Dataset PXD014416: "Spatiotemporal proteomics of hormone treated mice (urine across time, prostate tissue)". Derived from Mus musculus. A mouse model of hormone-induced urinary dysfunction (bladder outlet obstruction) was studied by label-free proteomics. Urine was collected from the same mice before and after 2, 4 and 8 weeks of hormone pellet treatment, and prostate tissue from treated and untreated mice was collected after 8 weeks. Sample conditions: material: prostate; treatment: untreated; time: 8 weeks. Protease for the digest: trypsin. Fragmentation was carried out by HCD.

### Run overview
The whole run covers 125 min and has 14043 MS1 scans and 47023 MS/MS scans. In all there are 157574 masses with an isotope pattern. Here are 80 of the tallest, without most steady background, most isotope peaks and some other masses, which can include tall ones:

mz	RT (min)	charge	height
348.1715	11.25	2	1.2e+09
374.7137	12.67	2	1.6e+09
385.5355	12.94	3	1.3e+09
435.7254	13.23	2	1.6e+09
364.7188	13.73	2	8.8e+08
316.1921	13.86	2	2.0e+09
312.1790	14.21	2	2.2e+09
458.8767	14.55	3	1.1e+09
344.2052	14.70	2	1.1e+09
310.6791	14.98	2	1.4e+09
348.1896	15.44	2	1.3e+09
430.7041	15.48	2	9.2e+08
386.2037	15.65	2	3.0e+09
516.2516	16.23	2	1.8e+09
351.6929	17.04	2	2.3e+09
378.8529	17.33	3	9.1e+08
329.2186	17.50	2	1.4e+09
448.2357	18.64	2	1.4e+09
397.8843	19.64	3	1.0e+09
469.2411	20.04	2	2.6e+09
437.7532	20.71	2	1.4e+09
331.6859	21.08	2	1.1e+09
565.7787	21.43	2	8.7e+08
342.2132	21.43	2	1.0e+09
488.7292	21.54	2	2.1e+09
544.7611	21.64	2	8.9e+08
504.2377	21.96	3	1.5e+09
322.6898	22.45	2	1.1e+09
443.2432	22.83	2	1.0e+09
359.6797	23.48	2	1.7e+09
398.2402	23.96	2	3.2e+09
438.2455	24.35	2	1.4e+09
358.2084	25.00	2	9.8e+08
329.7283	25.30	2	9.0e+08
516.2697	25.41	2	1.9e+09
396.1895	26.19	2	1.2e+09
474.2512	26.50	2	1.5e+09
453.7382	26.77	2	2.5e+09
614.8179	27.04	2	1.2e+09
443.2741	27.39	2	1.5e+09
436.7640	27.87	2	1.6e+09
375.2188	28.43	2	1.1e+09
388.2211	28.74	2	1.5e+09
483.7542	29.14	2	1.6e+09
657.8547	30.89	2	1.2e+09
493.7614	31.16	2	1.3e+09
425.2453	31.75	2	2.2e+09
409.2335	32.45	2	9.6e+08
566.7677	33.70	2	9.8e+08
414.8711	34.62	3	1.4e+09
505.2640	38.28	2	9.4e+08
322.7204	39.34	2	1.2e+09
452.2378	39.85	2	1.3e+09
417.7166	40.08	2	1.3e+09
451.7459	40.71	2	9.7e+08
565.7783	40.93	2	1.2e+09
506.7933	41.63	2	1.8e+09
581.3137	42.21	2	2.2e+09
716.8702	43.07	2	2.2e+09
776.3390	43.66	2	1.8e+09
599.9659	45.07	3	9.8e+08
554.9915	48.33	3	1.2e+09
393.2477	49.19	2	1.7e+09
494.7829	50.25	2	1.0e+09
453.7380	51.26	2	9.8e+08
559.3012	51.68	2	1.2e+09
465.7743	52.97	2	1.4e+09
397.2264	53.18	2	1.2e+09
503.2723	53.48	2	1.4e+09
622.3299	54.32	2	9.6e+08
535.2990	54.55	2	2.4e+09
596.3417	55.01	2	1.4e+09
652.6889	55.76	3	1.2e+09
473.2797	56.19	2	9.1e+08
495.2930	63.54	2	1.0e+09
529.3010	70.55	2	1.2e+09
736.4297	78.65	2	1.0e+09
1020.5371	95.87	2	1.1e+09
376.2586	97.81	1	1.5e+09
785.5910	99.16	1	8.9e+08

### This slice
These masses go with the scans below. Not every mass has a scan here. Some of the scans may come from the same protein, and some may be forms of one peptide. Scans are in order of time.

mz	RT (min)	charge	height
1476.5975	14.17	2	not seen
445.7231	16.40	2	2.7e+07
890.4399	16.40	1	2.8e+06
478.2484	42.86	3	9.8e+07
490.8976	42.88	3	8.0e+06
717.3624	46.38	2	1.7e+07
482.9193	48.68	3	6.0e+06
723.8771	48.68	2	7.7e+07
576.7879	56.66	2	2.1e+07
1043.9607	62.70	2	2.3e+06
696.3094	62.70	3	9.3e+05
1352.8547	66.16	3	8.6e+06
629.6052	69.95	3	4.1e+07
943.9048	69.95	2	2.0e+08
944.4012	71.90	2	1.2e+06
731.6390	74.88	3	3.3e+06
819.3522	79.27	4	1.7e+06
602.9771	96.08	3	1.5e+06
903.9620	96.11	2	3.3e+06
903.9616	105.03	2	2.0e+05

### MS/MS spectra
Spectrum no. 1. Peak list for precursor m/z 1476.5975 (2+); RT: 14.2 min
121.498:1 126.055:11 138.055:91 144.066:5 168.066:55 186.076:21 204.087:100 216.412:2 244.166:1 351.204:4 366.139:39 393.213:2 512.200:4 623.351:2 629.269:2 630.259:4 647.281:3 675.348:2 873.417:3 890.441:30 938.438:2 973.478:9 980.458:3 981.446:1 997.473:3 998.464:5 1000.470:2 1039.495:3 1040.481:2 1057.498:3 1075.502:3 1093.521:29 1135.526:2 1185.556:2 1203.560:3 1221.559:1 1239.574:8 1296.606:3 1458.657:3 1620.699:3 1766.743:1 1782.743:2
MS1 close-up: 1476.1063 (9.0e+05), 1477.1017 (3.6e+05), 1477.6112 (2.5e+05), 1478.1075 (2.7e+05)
Likeliest peptide: NTTGC(+57.02)LPK, glycosylated (about 2061 Da of glycan, composition uncertain), taking the precursor as the M+1 isotope peak (very likely, 90%)
Peak assignments: 204.09 [HexNAc oxonium]; 138.06 [HexNAc fragment oxonium]; 168.07 [HexNAc-2H2O oxonium]; 366.14 [HexHexNAc oxonium]; 890.44 [Y0]; 1093.52 [Y1]; 186.08 [HexNAc-H2O oxonium]; 1239.57 [Y1+Fuc]; 144.07 [HexNAc fragment oxonium]; 630.26 [b6-NH3]; 512.20 [HexHexNAcFuc oxonium]; 647.28 [b6]; 1620.70 [Y4]; 1296.61 [Y2]; 1458.66 [Y3]; 629.27 [b6-H2O]; 675.35 [y6]; 1782.74 [Y5]; 244.17 [y2]

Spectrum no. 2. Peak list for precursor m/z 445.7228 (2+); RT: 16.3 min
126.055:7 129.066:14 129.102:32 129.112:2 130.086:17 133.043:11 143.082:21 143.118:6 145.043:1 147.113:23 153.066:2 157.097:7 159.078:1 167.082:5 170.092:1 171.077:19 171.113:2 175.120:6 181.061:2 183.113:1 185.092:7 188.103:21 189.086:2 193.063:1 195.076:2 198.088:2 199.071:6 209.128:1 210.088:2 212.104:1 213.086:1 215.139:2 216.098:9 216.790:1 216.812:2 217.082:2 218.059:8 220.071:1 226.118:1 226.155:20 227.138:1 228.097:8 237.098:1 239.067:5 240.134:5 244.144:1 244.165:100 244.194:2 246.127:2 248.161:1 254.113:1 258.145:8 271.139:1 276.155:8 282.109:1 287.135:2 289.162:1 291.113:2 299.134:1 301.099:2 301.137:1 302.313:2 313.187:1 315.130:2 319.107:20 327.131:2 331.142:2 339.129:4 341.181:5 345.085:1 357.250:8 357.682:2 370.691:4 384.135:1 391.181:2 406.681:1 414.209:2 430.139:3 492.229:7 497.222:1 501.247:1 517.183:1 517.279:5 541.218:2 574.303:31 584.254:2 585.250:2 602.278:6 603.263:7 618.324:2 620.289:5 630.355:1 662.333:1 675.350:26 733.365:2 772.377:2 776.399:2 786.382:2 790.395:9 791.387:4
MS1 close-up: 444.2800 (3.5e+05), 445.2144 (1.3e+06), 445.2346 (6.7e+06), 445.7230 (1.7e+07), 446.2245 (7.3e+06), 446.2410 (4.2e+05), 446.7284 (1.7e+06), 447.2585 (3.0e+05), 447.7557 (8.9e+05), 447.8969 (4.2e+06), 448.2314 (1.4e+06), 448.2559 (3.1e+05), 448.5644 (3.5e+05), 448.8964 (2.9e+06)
Likeliest peptide: NTTGC(+57.02)LPK (near certain, 99%)
Peak assignments: 244.17 [y2]; 129.10 [y1-H2O]; 574.30 [y5]; 675.35 [y6]; 147.11 [y1]; 188.10 [a2]; 226.16 [y2-H2O]; 319.11 [internal TGC(+57.02)]; 130.09 [y1-NH3]; 133.04 [Imm-C(cam)]; 216.10 [b2]; 218.06 [internal GC(+57.02)]; 357.25 [y3]; 199.07 [b2-NH3]; 517.28 [y4]; 198.09 [b2-H2O]; 776.40 [y7]; 331.14 [internal GC(+57.02)L]; 301.10 [internal TGC(+57.02)-H2O]; 299.13 [b3-H2O]; 159.08 [internal TG]; 227.14 [y2-NH3]

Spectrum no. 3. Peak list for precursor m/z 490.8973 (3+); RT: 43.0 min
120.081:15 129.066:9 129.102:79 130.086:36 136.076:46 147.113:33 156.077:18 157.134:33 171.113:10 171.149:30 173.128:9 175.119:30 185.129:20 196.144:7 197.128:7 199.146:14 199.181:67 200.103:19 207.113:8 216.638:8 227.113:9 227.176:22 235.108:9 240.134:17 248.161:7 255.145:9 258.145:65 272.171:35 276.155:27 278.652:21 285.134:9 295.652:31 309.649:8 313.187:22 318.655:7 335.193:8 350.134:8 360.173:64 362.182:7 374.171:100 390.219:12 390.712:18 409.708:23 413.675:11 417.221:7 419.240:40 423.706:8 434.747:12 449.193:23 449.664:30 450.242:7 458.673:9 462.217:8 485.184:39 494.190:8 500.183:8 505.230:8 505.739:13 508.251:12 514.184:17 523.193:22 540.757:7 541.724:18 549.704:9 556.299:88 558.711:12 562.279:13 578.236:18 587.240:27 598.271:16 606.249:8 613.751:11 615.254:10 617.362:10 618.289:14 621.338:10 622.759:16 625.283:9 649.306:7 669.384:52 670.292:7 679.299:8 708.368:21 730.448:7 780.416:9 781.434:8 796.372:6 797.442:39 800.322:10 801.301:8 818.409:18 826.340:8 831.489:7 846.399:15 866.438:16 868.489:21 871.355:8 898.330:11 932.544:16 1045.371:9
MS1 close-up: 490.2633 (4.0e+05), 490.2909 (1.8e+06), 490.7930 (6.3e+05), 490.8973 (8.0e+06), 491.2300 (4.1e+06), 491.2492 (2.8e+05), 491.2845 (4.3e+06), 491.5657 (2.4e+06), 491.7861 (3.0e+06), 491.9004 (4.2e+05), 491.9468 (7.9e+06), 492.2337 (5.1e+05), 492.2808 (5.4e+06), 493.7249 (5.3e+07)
Likeliest peptide: LLAPGQEVYADEK with a calcium ion in place of two protons (+37.947 Da) (unlocalised) (very likely, 90%)
Peak assignments: 129.10 [y1-H2O]; 199.18 [a2]; 258.15 [y2-H2O]; 136.08 [Imm-Y]; 130.09 [y1-NH3]; 147.11 [y1]; 587.24 [y10++]; 276.16 [y2]; 227.18 [b2]; 818.41 [a8]; 578.24 [y10-H2O++]; 622.76 [y11++]; 846.40 [b8]; 613.75 [y11-H2O++]; 625.28 [y5]; 462.22 [y4]; 679.30 [y12++]; 350.13 [internal YAD]; 670.29 [y12-H2O++]

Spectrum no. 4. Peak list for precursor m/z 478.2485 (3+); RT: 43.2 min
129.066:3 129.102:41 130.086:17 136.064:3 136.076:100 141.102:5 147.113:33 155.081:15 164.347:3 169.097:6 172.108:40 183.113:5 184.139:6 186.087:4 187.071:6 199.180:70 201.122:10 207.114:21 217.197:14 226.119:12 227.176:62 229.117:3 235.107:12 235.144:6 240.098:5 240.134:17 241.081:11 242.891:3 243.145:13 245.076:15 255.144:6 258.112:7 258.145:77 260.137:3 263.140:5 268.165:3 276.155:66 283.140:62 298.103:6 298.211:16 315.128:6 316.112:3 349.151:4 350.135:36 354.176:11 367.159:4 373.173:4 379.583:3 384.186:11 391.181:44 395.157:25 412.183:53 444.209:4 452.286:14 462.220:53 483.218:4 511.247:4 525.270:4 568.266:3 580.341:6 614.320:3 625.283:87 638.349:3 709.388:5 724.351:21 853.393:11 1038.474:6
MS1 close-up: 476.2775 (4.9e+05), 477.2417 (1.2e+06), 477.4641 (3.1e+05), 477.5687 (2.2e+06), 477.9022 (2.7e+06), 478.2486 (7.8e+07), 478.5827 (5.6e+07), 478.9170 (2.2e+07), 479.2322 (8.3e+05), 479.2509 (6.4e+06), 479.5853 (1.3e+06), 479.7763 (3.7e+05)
Against scan 3, this peptide measures about 37.95 Da lighter. Shared peaks include scan 3's b2, y1, y2, y4 and y5. Shifted by that mass, divided by the ion's charge: scan 3's y10++ to 568.27.
Likeliest peptide: LLAPGQEVYADEK (near certain, 99%)
Peak assignments: 136.08 [Imm-Y]; 625.28 [y5]; 258.15 [y2-H2O]; 199.18 [a2]; 276.16 [y2]; 283.14 [internal PGQ]; 227.18 [b2]; 462.22 [y4]; 412.18 [internal PGQE]; 391.18 [y3]; 129.10 [y1-H2O]; 350.14 [internal YAD]; 147.11 [y1]; 207.11 [internal YA-CO]; 724.35 [y6]; 130.09 [y1-NH3]; 298.21 [b3]; 155.08 [internal PG]; 245.08 [internal DE]; 452.29 [b5]; 235.11 [internal YA]; 226.12 [internal APG]; 354.18 [internal APGQ]; 853.39 [y7]; 201.12 [internal EV-CO]; 187.07 [internal AD]; 235.14 [internal VY-CO]; 1038.47 [y9]; 169.10 [internal AP]; 580.34 [b6]; 315.13 [internal GQE]; 298.10 [internal ADE-H2O]; 141.10 [internal AP-CO]; 709.39 [b7]; 263.14 [internal VY]; 186.09 [internal GQ]; 444.21 [y4-H2O]; 373.17 [y3-H2O]; 568.27 [y10++]; 316.11 [internal ADE]; 229.12 [internal EV]

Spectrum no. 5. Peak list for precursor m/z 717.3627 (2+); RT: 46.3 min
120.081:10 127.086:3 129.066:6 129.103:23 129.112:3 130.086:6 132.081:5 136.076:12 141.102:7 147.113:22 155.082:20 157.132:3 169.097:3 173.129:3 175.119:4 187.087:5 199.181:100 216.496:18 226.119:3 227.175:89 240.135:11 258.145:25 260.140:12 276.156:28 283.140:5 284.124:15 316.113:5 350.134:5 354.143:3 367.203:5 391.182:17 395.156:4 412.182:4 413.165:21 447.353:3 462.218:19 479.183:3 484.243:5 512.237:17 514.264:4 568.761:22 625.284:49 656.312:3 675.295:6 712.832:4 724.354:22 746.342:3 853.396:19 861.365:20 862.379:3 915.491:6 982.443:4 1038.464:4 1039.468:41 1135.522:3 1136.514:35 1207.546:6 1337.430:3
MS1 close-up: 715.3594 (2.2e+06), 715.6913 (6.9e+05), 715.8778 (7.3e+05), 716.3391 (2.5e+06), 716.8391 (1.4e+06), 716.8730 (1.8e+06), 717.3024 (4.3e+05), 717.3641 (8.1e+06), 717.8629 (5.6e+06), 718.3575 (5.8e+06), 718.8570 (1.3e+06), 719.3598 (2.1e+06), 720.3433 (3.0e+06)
Against scan 4, the neutral mass is about 0.99 Da heavier. Recurring here: scan 4's b2, y1, y2, y3, y4, y5, y6 and y7. Shifted by that mass, divided by the ion's charge: that scan's y9 to 1039.47, y10++ to 568.76.
Likeliest peptide: LLAPGQ(+0.98)EVYADEK (near certain, 99%)
Peak assignments: 199.18 [a2]; 227.18 [b2]; 625.28 [y5]; 1039.47 [y9]; 1136.51 [y10]; 276.16 [y2]; 258.15 [y2-H2O]; 129.10 [y1-H2O]; 568.76 [y10++]; 724.35 [y6]; 147.11 [y1]; 413.17 [internal PGQ(+0.98)E]; 155.08 [internal PG]; 853.40 [y7]; 462.22 [y4]; 512.24 [internal PGQ(+0.98)EV]; 391.18 [y3]; 284.12 [internal PGQ(+0.98)]; 136.08 [Imm-Y]; 141.10 [internal AP-CO]; 1207.55 [y11]; 130.09 [y1-NH3]; 350.13 [internal YAD]; 316.11 [internal GQ(+0.98)E]; 982.44 [y8]; 169.10 [internal AP]; 226.12 [internal APG]; 127.09 [internal PG-CO]

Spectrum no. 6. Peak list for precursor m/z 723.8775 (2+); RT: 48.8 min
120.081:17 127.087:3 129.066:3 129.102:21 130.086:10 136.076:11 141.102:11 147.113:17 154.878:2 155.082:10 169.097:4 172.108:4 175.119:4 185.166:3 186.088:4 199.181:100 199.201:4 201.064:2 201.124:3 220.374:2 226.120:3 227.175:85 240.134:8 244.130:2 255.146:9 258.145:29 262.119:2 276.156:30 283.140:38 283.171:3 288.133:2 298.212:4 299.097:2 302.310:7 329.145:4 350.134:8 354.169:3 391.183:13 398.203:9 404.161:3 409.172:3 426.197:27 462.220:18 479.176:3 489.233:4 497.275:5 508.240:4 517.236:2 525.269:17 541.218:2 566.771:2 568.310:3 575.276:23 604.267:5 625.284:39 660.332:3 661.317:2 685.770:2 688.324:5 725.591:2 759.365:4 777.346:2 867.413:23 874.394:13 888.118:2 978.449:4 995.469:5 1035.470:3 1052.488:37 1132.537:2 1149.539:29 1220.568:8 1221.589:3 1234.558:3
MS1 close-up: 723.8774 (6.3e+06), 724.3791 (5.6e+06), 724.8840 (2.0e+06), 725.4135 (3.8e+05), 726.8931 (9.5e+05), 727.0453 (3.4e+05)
Compared with scan 4, the neutral mass is about 14.02 Da heavier. Recurring here: scan 4's b2, b3, y1, y2, y3, y4 and y5. Moved by the same mass, divided by the ion's charge: that scan's y7 to 867.41, y9 to 1052.49, y10++ to 575.28.
Likeliest peptide: LLAPGQE(+14.02)VYADEK (very likely, 90%)
Peak assignments: 199.18 [a2]; 227.18 [b2]; 625.28 [y5]; 283.14 [internal PGQ]; 1052.49 [y9]; 276.16 [y2]; 1149.54 [y10]; 258.15 [y2-H2O]; 426.20 [internal PGQE(+14.02)]; 575.28 [y10++]; 867.41 [y7]; 129.10 [y1-H2O]; 462.22 [y4]; 525.27 [internal PGQE(+14.02)V]; 147.11 [y1]; 391.18 [y3]; 136.08 [Imm-Y]; 141.10 [internal AP-CO]; 130.09 [y1-NH3]; 155.08 [internal PG]; 350.13 [internal YAD]; 995.47 [y8]; 298.21 [b3]; 329.15 [internal GQE(+14.02)]; 186.09 [internal GQ]; 978.45 [y8-NH3]; 489.23 [y8-H2O++]; 169.10 [internal AP]; 354.17 [y6-NH3++]; 127.09 [internal PG-CO]; 1035.47 [y9-NH3]; 479.18 [internal YADE]; 226.12 [internal APG]

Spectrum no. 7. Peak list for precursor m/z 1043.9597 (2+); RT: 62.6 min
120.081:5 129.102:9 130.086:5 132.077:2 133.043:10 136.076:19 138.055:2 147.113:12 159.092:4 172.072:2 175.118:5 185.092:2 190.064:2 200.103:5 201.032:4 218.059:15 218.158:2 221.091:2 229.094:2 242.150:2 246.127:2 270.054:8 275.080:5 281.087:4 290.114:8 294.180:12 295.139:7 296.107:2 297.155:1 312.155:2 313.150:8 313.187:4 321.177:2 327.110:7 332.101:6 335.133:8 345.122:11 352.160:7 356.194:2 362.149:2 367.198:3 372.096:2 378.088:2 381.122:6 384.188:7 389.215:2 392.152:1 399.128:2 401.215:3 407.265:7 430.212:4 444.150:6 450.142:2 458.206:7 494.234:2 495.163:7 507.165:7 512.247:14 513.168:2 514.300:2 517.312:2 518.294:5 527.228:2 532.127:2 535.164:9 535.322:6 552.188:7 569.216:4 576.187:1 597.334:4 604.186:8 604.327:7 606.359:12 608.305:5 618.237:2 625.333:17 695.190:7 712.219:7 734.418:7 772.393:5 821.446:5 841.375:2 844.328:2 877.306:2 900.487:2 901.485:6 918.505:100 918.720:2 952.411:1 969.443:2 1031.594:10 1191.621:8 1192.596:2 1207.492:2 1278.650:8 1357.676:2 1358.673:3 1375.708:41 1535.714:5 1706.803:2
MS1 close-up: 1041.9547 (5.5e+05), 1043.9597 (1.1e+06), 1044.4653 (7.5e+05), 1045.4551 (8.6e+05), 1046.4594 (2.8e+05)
Likeliest peptide: GC(+57.02)YGNC(+57.02)PSC(+57.02)IPSQAQLFK (near certain, 99%)
Peak assignments: 918.51 [y8]; 1375.71 [y12]; 136.08 [Imm-Y]; 625.33 [internal PSQAQL]; 218.06 [b2]; 512.25 [internal PSQAQ]; 294.18 [y2]; 147.11 [y1]; 606.36 [y5]; 345.12 [internal C(+57.02)PS]; 1031.59 [y9]; 133.04 [Imm-C(cam)]; 129.10 [y1-H2O]; 535.16 [b5-NH3]; 313.15 [internal PSQ]; 1278.65 [y11]; 335.13 [internal YGN]; 1191.62 [y10]; 712.22 [b6]; 695.19 [b6-NH3]; 384.19 [internal PSQA]; 734.42 [y6]; 552.19 [b5]; 295.14 [internal PSQ-H2O]; 495.16 [internal C(+57.02)YGN]; 407.27 [y3]; 327.11 [internal C(+57.02)PS-H2O]; 458.21 [internal PSC(+57.02)I]; 381.12 [b3]; 535.32 [y4]; 332.10 [internal GNC(+57.02)]; 901.49 [y8-NH3]; 821.45 [y7]; 130.09 [y1-NH3]; 518.29 [y4-NH3]; 120.08 [Imm-F]; 275.08 [internal NC(+57.02)]; 1535.71 [y13]; 200.10 [internal QA]; 313.19 [internal AQL]; 1358.67 [y12-NH3]; 242.15 [internal QL]; 185.09 [internal PS]; 221.09 [internal YG]; 900.49 [y8-H2O]; 190.06 [a2]; 1357.68 [y12-H2O]; 172.07 [internal GN]; 517.31 [y4-H2O]; 1706.80 [y15]

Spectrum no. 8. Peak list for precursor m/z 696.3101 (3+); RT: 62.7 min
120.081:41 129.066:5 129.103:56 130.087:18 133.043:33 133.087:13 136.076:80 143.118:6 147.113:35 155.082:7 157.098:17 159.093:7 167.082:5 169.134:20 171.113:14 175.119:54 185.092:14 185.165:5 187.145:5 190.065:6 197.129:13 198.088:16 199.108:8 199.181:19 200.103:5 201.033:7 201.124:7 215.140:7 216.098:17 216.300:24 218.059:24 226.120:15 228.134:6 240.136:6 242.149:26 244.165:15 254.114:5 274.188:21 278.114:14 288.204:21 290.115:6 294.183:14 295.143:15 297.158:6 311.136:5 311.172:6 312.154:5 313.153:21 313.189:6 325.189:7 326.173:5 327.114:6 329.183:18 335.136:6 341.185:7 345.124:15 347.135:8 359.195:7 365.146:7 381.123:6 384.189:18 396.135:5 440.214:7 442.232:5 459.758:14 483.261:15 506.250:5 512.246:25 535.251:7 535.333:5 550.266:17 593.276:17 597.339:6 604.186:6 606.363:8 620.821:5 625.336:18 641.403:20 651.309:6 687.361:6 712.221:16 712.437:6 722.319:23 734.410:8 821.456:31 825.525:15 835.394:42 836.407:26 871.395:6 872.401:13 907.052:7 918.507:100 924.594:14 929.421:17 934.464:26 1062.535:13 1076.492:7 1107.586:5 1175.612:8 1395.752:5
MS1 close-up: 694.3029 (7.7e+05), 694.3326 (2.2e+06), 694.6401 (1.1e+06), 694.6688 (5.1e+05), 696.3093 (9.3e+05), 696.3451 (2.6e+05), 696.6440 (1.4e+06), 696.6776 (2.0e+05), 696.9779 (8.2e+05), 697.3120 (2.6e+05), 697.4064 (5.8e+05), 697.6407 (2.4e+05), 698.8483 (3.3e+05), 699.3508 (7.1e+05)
Same neutral mass as scan 7, at another charge and at about the same time. Shared peaks include that scan's b2, b3, b6, y1, y2, y5, y7 and y8.
Likeliest peptide: GC(+57.02)YGNC(+57.02)PSC(+57.02)IPSQAQLFK (near certain, 99%)
Peak assignments: 918.51 [y8]; 136.08 [Imm-Y]; 129.10 [y1-H2O]; 120.08 [Imm-F]; 147.11 [y1]; 133.04 [Imm-C(cam)]; 821.46 [y7]; 512.25 [internal PSQAQ]; 218.06 [b2]; 313.15 [internal PSQ]; 625.34 [internal PSQAQL]; 384.19 [internal PSQA]; 130.09 [y1-NH3]; 712.22 [b6]; 295.14 [internal PSQ-H2O]; 345.12 [internal C(+57.02)PS]; 294.18 [y2]; 459.76 [y8++]; 606.36 [y5]; 335.14 [internal YGN]; 381.12 [b3]; 327.11 [internal C(+57.02)PS-H2O]; 313.19 [internal AQL]; 190.07 [a2]

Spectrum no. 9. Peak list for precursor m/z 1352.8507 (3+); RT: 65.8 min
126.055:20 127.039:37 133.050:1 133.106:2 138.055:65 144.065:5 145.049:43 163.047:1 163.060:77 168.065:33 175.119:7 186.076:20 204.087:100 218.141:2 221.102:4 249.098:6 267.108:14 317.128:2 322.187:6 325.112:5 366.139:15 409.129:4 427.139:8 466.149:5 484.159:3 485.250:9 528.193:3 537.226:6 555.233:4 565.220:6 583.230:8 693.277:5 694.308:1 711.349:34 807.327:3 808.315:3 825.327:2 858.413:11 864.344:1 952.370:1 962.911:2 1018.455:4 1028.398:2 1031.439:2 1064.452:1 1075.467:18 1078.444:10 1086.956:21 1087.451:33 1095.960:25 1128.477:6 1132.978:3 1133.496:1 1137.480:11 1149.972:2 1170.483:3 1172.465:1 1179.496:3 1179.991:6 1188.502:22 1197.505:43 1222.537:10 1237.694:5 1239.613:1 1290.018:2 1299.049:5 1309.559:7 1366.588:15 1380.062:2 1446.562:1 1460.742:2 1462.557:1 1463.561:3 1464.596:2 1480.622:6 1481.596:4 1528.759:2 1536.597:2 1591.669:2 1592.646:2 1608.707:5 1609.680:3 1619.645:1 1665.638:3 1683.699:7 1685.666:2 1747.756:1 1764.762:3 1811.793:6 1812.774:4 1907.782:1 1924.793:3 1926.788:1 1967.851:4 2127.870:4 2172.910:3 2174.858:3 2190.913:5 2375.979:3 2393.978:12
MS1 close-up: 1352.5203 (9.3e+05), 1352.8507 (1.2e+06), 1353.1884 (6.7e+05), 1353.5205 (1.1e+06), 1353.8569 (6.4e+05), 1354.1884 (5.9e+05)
Likeliest peptide: EHC(+57.02)GVQN(+1864.63)GSFGC(+57.02)FPEYFR with an M+1 precursor (very likely, 90%)
Peak assignments: 204.09 [HexNAc oxonium]; 138.06 [HexNAc fragment oxonium]; 1197.51 [Y1++]; 711.35 [y5]; 168.07 [HexNAc-2H2O oxonium]; 1095.96 [Y0++]; 186.08 [HexNAc-H2O oxonium]; 1075.47 [y8]; 1366.59 [y11]; 366.14 [HexHexNAc oxonium]; 267.11 [b2]; 2393.98 [Y1]; 858.41 [y6]; 1222.54 [y9]; 485.25 [y3]; 583.23 [b5]; 427.14 [b3]; 175.12 [y1]; 1309.56 [y10]; 249.10 [b2-H2O]; 322.19 [y2]; 565.22 [b5-H2O]; 1480.62 [y12]; 1299.05 [Y2++]; 2190.91 [Y0]; 144.07 [HexNAc fragment oxonium]; 1608.71 [y13]; 466.15 [b4-H2O]; 693.28 [b6-H2O]; 409.13 [b3-H2O]; 555.23 [a5]; 1018.46 [y7]; 1463.56 [b13-NH3]; 528.19 [Hex2HexNAc oxonium]; 484.16 [b4]; 807.33 [b7-H2O]; 1924.79 [y16]; 1764.76 [y15]; 962.91 [y16++]; 1591.67 [y13-NH3]; 825.33 [b7]; 1380.06 [Y3++]; 317.13 [internal C(+57.02)GV]; 1031.44 [y17++]; 864.34 [b8-H2O]; 1462.56 [b13-H2O]; 1747.76 [y15-NH3]; 1907.78 [y16-NH3]; 952.37 [b9-NH3]

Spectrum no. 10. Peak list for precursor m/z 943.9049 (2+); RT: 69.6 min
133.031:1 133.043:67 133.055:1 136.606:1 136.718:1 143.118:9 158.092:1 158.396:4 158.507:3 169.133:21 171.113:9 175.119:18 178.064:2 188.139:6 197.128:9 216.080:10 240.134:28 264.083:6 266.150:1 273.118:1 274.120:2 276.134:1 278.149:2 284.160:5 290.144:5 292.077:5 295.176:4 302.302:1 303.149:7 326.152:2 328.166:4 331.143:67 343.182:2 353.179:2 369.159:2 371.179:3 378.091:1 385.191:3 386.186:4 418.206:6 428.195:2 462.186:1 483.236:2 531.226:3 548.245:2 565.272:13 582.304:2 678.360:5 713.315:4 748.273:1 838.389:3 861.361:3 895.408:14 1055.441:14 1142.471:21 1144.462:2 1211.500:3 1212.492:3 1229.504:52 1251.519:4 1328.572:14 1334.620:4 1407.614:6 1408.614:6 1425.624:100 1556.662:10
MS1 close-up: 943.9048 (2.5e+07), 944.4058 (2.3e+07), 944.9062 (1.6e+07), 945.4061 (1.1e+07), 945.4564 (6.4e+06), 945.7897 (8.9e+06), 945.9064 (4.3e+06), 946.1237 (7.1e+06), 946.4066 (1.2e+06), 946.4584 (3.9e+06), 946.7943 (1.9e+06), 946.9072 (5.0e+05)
Likeliest peptide: GLC(+57.02)MPVSSC(+57.02)GC(+57.02)IFQDR (near certain, 99%)
Peak assignments: 1425.62 [y12]; 133.04 [Imm-C(cam)]; 331.14 [b3]; 1229.50 [y10]; 169.13 [internal PV-CO]; 1142.47 [y9]; 175.12 [y1]; 895.41 [y7]; 1055.44 [y8]; 1328.57 [y11]; 565.27 [y4]; 1556.66 [y13]; 197.13 [internal PV]; 143.12 [a2]; 171.11 [b2]; 303.15 [a3]; 1408.61 [y12-H2O isotope]; 264.08 [internal C(+57.02)M-CO]; 418.21 [y3]; 1407.61 [y12-H2O]; 678.36 [y5]; 284.16 [internal PVS]; 292.08 [internal C(+57.02)M]; 290.14 [y2]; 713.32 [y12++]; 328.17 [internal MPV]; 838.39 [y6]; 1211.50 [y10-H2O]; 531.23 [internal PVSSC(+57.02)]; 548.25 [y4-NH3]; 274.12 [internal LC(+57.02)]; 158.09 [y1-NH3]; 276.13 [internal FQ]; 266.15 [internal PVS-H2O]; 462.19 [b4]; 378.09 [internal C(+57.02)GC(+57.02)]; 273.12 [y2-NH3]

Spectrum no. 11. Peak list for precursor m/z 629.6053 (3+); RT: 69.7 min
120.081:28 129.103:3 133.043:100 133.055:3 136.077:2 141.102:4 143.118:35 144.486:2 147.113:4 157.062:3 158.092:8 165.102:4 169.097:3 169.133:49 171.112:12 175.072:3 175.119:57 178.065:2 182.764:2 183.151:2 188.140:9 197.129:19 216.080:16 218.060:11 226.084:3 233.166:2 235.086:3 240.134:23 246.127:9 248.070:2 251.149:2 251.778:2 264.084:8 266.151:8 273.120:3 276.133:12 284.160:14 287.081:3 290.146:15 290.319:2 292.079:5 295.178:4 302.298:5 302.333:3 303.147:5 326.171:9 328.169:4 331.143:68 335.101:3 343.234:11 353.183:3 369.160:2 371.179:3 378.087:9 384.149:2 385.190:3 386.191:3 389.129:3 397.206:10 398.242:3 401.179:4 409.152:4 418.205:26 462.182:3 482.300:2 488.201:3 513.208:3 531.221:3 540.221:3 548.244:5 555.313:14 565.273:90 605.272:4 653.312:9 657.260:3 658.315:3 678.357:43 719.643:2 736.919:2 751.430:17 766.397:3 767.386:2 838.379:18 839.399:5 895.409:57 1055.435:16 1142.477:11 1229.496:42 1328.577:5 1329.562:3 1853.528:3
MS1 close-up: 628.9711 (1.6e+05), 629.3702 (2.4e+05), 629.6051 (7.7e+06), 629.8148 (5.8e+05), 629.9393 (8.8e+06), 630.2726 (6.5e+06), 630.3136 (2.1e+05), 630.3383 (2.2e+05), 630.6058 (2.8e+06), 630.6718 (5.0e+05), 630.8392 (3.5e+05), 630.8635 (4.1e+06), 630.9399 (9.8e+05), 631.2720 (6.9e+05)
Same neutral mass as scan 10, in a different charge state and at about the same time. Recurring here: scan 10's y4, y5, y6, y7, y8, y9, y10 and y11.
Likeliest peptide: GLC(+57.02)MPVSSC(+57.02)GC(+57.02)IFQDR (near certain, 99%)
Peak assignments: 133.04 [Imm-C(cam)]; 565.27 [y4]; 331.14 [b3]; 895.41 [y7]; 175.12 [y1]; 169.13 [internal PV-CO]; 678.36 [y5]; 1229.50 [y10]; 143.12 [a2]; 120.08 [Imm-F]; 418.21 [y3]; 197.13 [internal PV]; 838.38 [y6]; 1055.44 [y8]; 290.15 [y2]; 284.16 [internal PVS]; 276.13 [internal FQ]; 171.11 [b2]; 1142.48 [y9]; 218.06 [internal C(+57.02)G]; 378.09 [internal C(+57.02)GC(+57.02)]; 158.09 [y1-NH3]; 264.08 [internal C(+57.02)M-CO]; 266.15 [internal PVS-H2O]; 292.08 [internal C(+57.02)M]; 303.15 [a3]; 548.24 [y4-NH3]; 1328.58 [y11]; 328.17 [internal MPV]; 401.18 [y3-NH3]; 531.22 [internal PVSSC(+57.02)]; 175.07 [internal SS]; 273.12 [y2-NH3]; 488.20 [internal C(+57.02)MPV]; 462.18 [b4]; 157.06 [internal SS-H2O]; 335.10 [internal SSC(+57.02)]; 389.13 [internal C(+57.02)MP]; 248.07 [internal SC(+57.02)]

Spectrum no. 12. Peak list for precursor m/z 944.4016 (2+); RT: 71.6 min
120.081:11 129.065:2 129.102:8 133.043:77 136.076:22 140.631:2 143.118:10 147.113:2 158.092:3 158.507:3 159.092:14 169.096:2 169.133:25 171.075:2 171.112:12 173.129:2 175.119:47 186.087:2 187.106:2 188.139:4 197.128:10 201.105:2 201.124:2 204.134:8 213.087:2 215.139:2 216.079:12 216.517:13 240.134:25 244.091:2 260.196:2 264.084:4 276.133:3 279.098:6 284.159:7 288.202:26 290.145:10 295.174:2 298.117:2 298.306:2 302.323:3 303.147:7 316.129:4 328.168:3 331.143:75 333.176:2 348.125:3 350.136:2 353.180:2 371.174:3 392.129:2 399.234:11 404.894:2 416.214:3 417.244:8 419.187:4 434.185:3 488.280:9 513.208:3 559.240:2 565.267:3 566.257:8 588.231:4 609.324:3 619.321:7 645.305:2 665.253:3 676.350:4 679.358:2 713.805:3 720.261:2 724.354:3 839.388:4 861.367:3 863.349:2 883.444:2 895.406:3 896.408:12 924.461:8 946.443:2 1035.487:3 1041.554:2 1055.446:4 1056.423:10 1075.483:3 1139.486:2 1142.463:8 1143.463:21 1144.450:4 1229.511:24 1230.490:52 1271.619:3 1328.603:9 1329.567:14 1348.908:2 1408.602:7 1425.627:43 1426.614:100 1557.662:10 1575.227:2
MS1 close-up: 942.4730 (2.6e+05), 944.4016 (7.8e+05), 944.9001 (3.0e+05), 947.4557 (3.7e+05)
Relative to scan 10, the neutral mass is about 0.99 Da heavier. The peaks in common include scan 10's b2, b3, y1 and y2. Shifted by that mass: scan 10's y4 to 566.26, y6 to 839.39, y7 to 896.41, y8 to 1056.42, y9 to 1143.46.
Likeliest peptide: GLC(+57.02)MPVSSC(+57.02)GC(+57.02)IFQ(+0.98)DR (near certain, 99%)
Peak assignments: 1426.61 [y12]; 133.04 [Imm-C(cam)]; 331.14 [b3]; 1230.49 [y10]; 175.12 [y1]; 169.13 [internal PV-CO]; 1143.46 [y9]; 1329.57 [y11]; 171.11 [b2]; 896.41 [y7]; 120.08 [Imm-F]; 143.12 [a2]; 1056.42 [y8]; 290.15 [y2]; 197.13 [internal PV]; 1557.66 [y13]; 566.26 [y4]; 284.16 [internal PVS]; 1408.60 [y12-H2O]; 303.15 [a3]; 419.19 [y3]; 839.39 [y6]; 158.09 [y1-NH3]; 328.17 [internal MPV]; 713.81 [y12++]; 169.10 [internal VS-H2O]; 187.11 [internal VS]; 559.24 [b5]

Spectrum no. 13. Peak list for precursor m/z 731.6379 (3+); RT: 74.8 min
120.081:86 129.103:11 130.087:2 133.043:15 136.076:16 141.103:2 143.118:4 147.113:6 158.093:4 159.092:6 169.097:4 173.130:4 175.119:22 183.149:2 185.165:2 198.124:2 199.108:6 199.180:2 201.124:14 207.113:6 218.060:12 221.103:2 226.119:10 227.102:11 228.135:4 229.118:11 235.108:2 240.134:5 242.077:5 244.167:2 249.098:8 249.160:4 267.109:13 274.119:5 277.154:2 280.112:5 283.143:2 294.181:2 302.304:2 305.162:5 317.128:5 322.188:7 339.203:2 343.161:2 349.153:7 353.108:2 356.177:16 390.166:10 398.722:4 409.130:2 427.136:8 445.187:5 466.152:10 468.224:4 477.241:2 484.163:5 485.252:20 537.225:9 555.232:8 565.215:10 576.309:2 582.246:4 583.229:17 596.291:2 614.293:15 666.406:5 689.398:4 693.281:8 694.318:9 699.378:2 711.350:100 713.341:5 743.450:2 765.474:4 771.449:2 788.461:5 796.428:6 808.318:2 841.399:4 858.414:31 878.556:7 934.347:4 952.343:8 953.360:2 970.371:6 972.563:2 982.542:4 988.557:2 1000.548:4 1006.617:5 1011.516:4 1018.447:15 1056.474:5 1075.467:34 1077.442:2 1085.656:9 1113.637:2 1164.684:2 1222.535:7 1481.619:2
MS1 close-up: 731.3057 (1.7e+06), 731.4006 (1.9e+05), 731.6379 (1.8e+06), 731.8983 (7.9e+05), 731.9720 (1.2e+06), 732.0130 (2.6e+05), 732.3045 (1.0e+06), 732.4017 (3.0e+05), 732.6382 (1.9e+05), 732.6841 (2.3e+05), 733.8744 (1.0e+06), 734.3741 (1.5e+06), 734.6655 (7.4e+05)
Likeliest peptide: EHC(+57.02)GVQN(+0.98)GSFGC(+57.02)FPEYFR with an M+1 precursor (very likely, 90%)
Peak assignments: 711.35 [y5]; 120.08 [Imm-F]; 1075.47 [y8]; 858.41 [y6]; 175.12 [y1]; 485.25 [y3]; 583.23 [b5]; 136.08 [Imm-Y]; 356.18 [y5++]; 1018.45 [y7]; 133.04 [Imm-C(cam)]; 614.29 [y4]; 267.11 [b2]; 218.06 [internal C(+57.02)G]; 227.10 [internal PE]; 466.15 [b4-H2O]; 390.17 [internal PEY]; 565.22 [b5-H2O]; 694.32 [y5-NH3]; 427.14 [b3]; 249.10 [b2-H2O]; 693.28 [b6-H2O]; 555.23 [a5]; 322.19 [y2]; 349.15 [internal GSFG]; 1222.54 [y9]; 199.11 [internal PE-CO]; 207.11 [internal SF-CO]; 970.37 [b9]; 484.16 [b4]; 305.16 [y2-NH3]; 317.13 [internal C(+57.02)GV]; 445.19 [internal C(+57.02)GVQ]; 468.22 [y3-NH3]; 158.09 [y1-NH3]; 228.14 [internal VQ]; 409.13 [b3-H2O]; 235.11 [internal SF]; 1481.62 [y12]; 343.16 [internal VQN(+0.98)]

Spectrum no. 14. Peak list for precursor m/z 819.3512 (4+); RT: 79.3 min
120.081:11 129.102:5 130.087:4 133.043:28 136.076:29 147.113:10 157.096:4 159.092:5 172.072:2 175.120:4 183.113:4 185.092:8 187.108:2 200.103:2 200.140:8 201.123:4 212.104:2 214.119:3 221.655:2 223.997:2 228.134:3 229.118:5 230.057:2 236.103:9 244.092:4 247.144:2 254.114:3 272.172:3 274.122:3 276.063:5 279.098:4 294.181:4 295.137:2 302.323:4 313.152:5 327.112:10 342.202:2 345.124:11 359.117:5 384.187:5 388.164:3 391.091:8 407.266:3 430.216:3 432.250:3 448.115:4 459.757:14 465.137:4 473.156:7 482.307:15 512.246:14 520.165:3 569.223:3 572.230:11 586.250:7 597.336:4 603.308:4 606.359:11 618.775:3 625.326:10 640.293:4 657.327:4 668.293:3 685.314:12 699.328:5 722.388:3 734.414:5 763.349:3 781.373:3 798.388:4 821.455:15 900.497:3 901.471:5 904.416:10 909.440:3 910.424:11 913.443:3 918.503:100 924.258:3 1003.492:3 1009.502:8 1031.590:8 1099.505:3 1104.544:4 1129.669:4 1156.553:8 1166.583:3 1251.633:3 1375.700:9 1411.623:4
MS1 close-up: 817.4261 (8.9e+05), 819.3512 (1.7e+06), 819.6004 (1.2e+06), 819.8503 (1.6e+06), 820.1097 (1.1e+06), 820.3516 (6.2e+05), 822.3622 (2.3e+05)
Relative to scan 8, the neutral mass is about 1187.47 Da heavier. Recurring here: that scan's y1, y2, y5, y7, y8 and y8++.
Likeliest peptide: VNDQDLLC(+57.02)DDGC(+57.02)YGNC(+57.02)PSC(+57.02)IPSQAQLFK (very likely, 90%)
Peak assignments: 918.50 [y8]; 136.08 [Imm-Y]; 133.04 [Imm-C(cam)]; 821.46 [y7]; 512.25 [internal PSQAQ]; 459.76 [y8++]; 685.31 [b6]; 606.36 [y5]; 572.23 [b5]; 345.12 [internal C(+57.02)PS]; 120.08 [Imm-F]; 147.11 [y1]; 625.33 [internal PSQAQL]; 327.11 [internal C(+57.02)PS-H2O]; 1375.70 [y12]; 185.09 [internal PS]; 391.09 [internal C(+57.02)DD]; 1031.59 [y9]; 384.19 [internal PSQA]; 313.15 [internal PSQ]; 359.12 [internal DQD]; 229.12 [internal DL]; 734.41 [y6]; 901.47 [y8-NH3]; 129.10 [y1-H2O]; 276.06 [internal C(+57.02)D]; 201.12 [internal DL-CO]; 157.10 [internal PS-CO]; 244.09 [internal DQ]; 294.18 [y2]; 448.12 [internal C(+57.02)DDG]; 798.39 [b7]; 130.09 [y1-NH3]; 668.29 [b6-NH3]; 900.50 [y8-H2O]; 214.12 [b2]; 274.12 [internal LC(+57.02)]; 781.37 [b7-NH3]; 407.27 [y3]; 172.07 [internal GN]; 342.20 [internal DLL]; 200.10 [internal QA]
Apparently also in the isolation window: NIC(+57.02)FTVWDVGGQDK/2 at m/z 819.88, with 228.13 [b2]; 388.16 [b3]; 603.31 [y6]; 904.42 [y8]; 1411.62 [y12]

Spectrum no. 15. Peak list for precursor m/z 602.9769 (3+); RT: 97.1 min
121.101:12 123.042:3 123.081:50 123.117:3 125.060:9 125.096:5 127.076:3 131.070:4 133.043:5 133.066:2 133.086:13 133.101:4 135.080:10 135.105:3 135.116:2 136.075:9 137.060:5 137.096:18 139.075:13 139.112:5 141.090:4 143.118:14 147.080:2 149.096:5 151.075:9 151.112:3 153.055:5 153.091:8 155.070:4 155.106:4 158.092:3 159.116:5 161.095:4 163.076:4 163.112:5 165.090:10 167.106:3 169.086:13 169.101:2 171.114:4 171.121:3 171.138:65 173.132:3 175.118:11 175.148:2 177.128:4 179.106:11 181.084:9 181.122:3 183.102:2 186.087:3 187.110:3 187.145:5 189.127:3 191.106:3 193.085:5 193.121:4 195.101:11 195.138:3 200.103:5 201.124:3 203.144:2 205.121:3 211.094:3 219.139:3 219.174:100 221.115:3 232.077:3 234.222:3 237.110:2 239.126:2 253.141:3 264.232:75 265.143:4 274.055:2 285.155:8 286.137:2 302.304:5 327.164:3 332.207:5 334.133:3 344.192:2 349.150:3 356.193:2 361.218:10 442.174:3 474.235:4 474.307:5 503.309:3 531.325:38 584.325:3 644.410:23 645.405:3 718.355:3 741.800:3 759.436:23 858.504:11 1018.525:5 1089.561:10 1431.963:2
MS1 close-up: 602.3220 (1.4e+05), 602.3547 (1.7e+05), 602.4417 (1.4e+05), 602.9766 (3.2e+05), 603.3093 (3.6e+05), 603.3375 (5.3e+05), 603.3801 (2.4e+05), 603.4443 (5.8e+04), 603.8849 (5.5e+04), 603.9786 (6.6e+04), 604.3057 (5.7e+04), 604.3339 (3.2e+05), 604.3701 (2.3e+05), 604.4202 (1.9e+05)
Likeliest peptide: GLNAYAQAC(+57.02)VDLGISVR (near certain, 99%)
Peak assignments: 531.33 [y5]; 759.44 [y7]; 644.41 [y6]; 143.12 [a2]; 858.50 [y8]; 175.12 [y1]; 1089.56 [y10]; 361.22 [y3]; 136.08 [Imm-Y]; 285.16 [b3]; 133.04 [Imm-C(cam)]; 474.31 [y4]; 1018.53 [y9]; 171.11 [b2]; 349.15 [internal NAY]; 158.09 [y1-NH3]; 718.36 [b7]; 344.19 [y3-NH3]; 356.19 [b4]

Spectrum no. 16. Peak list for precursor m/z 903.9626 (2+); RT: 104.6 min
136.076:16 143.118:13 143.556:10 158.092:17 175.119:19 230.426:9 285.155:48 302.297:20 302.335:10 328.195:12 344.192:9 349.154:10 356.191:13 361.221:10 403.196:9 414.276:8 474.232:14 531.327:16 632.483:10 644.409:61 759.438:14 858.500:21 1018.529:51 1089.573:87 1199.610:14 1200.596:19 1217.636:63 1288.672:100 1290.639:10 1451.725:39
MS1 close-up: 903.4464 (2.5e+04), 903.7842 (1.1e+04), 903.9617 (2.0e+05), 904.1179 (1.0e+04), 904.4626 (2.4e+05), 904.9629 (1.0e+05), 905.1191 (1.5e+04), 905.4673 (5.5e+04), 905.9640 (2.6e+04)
The same neutral mass as scan 15, in a different charge state, but 8 min later. Recurring here: that scan's y1, y3, y5, y6, y7, y8, y9 and y10.
Likeliest peptide: GLNAYAQAC(+57.02)VDLGISVR (near certain, 99%)
Peak assignments: 1288.67 [y12]; 1089.57 [y10]; 1217.64 [y11]; 644.41 [y6]; 1018.53 [y9]; 285.16 [b3]; 1451.73 [y13]; 858.50 [y8]; 175.12 [y1]; 1200.60 [y11-NH3]; 158.09 [y1-NH3]; 531.33 [y5]; 136.08 [Imm-Y]; 759.44 [y7]; 1199.61 [y11-H2O]; 143.12 [a2]; 356.19 [b4]; 328.20 [a4]; 361.22 [y3]; 344.19 [y3-NH3]

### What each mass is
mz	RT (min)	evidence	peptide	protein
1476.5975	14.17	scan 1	NTTGC(+57.02)LPK plus an N-glycan near 2061 Da; its composition is open, taking the precursor as the M+1 isotope peak	Fcgbpl1
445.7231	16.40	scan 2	NTTGC(+57.02)LPK	Fcgbpl1
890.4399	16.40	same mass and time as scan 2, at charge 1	NTTGC(+57.02)LPK	Fcgbpl1
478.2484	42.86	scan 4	LLAPGQEVYADEK	Fcgbpl1
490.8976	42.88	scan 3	LLAPGQEVYADEK with a calcium ion in place of two protons (+37.947 Da); the site is not settled	Fcgbpl1
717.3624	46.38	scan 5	LLAPGQ(+0.98)EVYADEK	Fcgbpl1
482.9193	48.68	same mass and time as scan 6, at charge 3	LLAPGQE(+14.02)VYADEK	Fcgbpl1
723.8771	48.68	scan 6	LLAPGQE(+14.02)VYADEK	Fcgbpl1
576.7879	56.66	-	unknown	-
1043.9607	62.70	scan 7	GC(+57.02)YGNC(+57.02)PSC(+57.02)IPSQAQLFK	Fcgbpl1
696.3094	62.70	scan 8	GC(+57.02)YGNC(+57.02)PSC(+57.02)IPSQAQLFK	Fcgbpl1
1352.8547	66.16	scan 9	EHC(+57.02)GVQN(+1864.63)GSFGC(+57.02)FPEYFR with an M+1 precursor	Fcgbpl1
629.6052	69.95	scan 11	GLC(+57.02)MPVSSC(+57.02)GC(+57.02)IFQDR	Fcgbpl1
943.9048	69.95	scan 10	GLC(+57.02)MPVSSC(+57.02)GC(+57.02)IFQDR	Fcgbpl1
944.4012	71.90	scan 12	GLC(+57.02)MPVSSC(+57.02)GC(+57.02)IFQ(+0.98)DR	Fcgbpl1
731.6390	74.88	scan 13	EHC(+57.02)GVQN(+0.98)GSFGC(+57.02)FPEYFR with an M+1 precursor	Fcgbpl1
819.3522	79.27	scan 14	VNDQDLLC(+57.02)DDGC(+57.02)YGNC(+57.02)PSC(+57.02)IPSQAQLFK	Fcgbpl1
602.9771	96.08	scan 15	GLNAYAQAC(+57.02)VDLGISVR	Fcgbpl1
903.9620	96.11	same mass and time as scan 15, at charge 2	GLNAYAQAC(+57.02)VDLGISVR	Fcgbpl1
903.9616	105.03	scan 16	GLNAYAQAC(+57.02)VDLGISVR	Fcgbpl1

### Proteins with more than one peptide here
- Scans 1, 2, 3, 4, 5, 6, 7, 8, 9, 10, 11, 12, 13, 14, 15 and 16: 7 peptides of Mucin-2 (Fcgbpl1, E9PVG8). These scans cover residues 226-253, 301-317, 375-403 and 421-446 of its 2581 residues.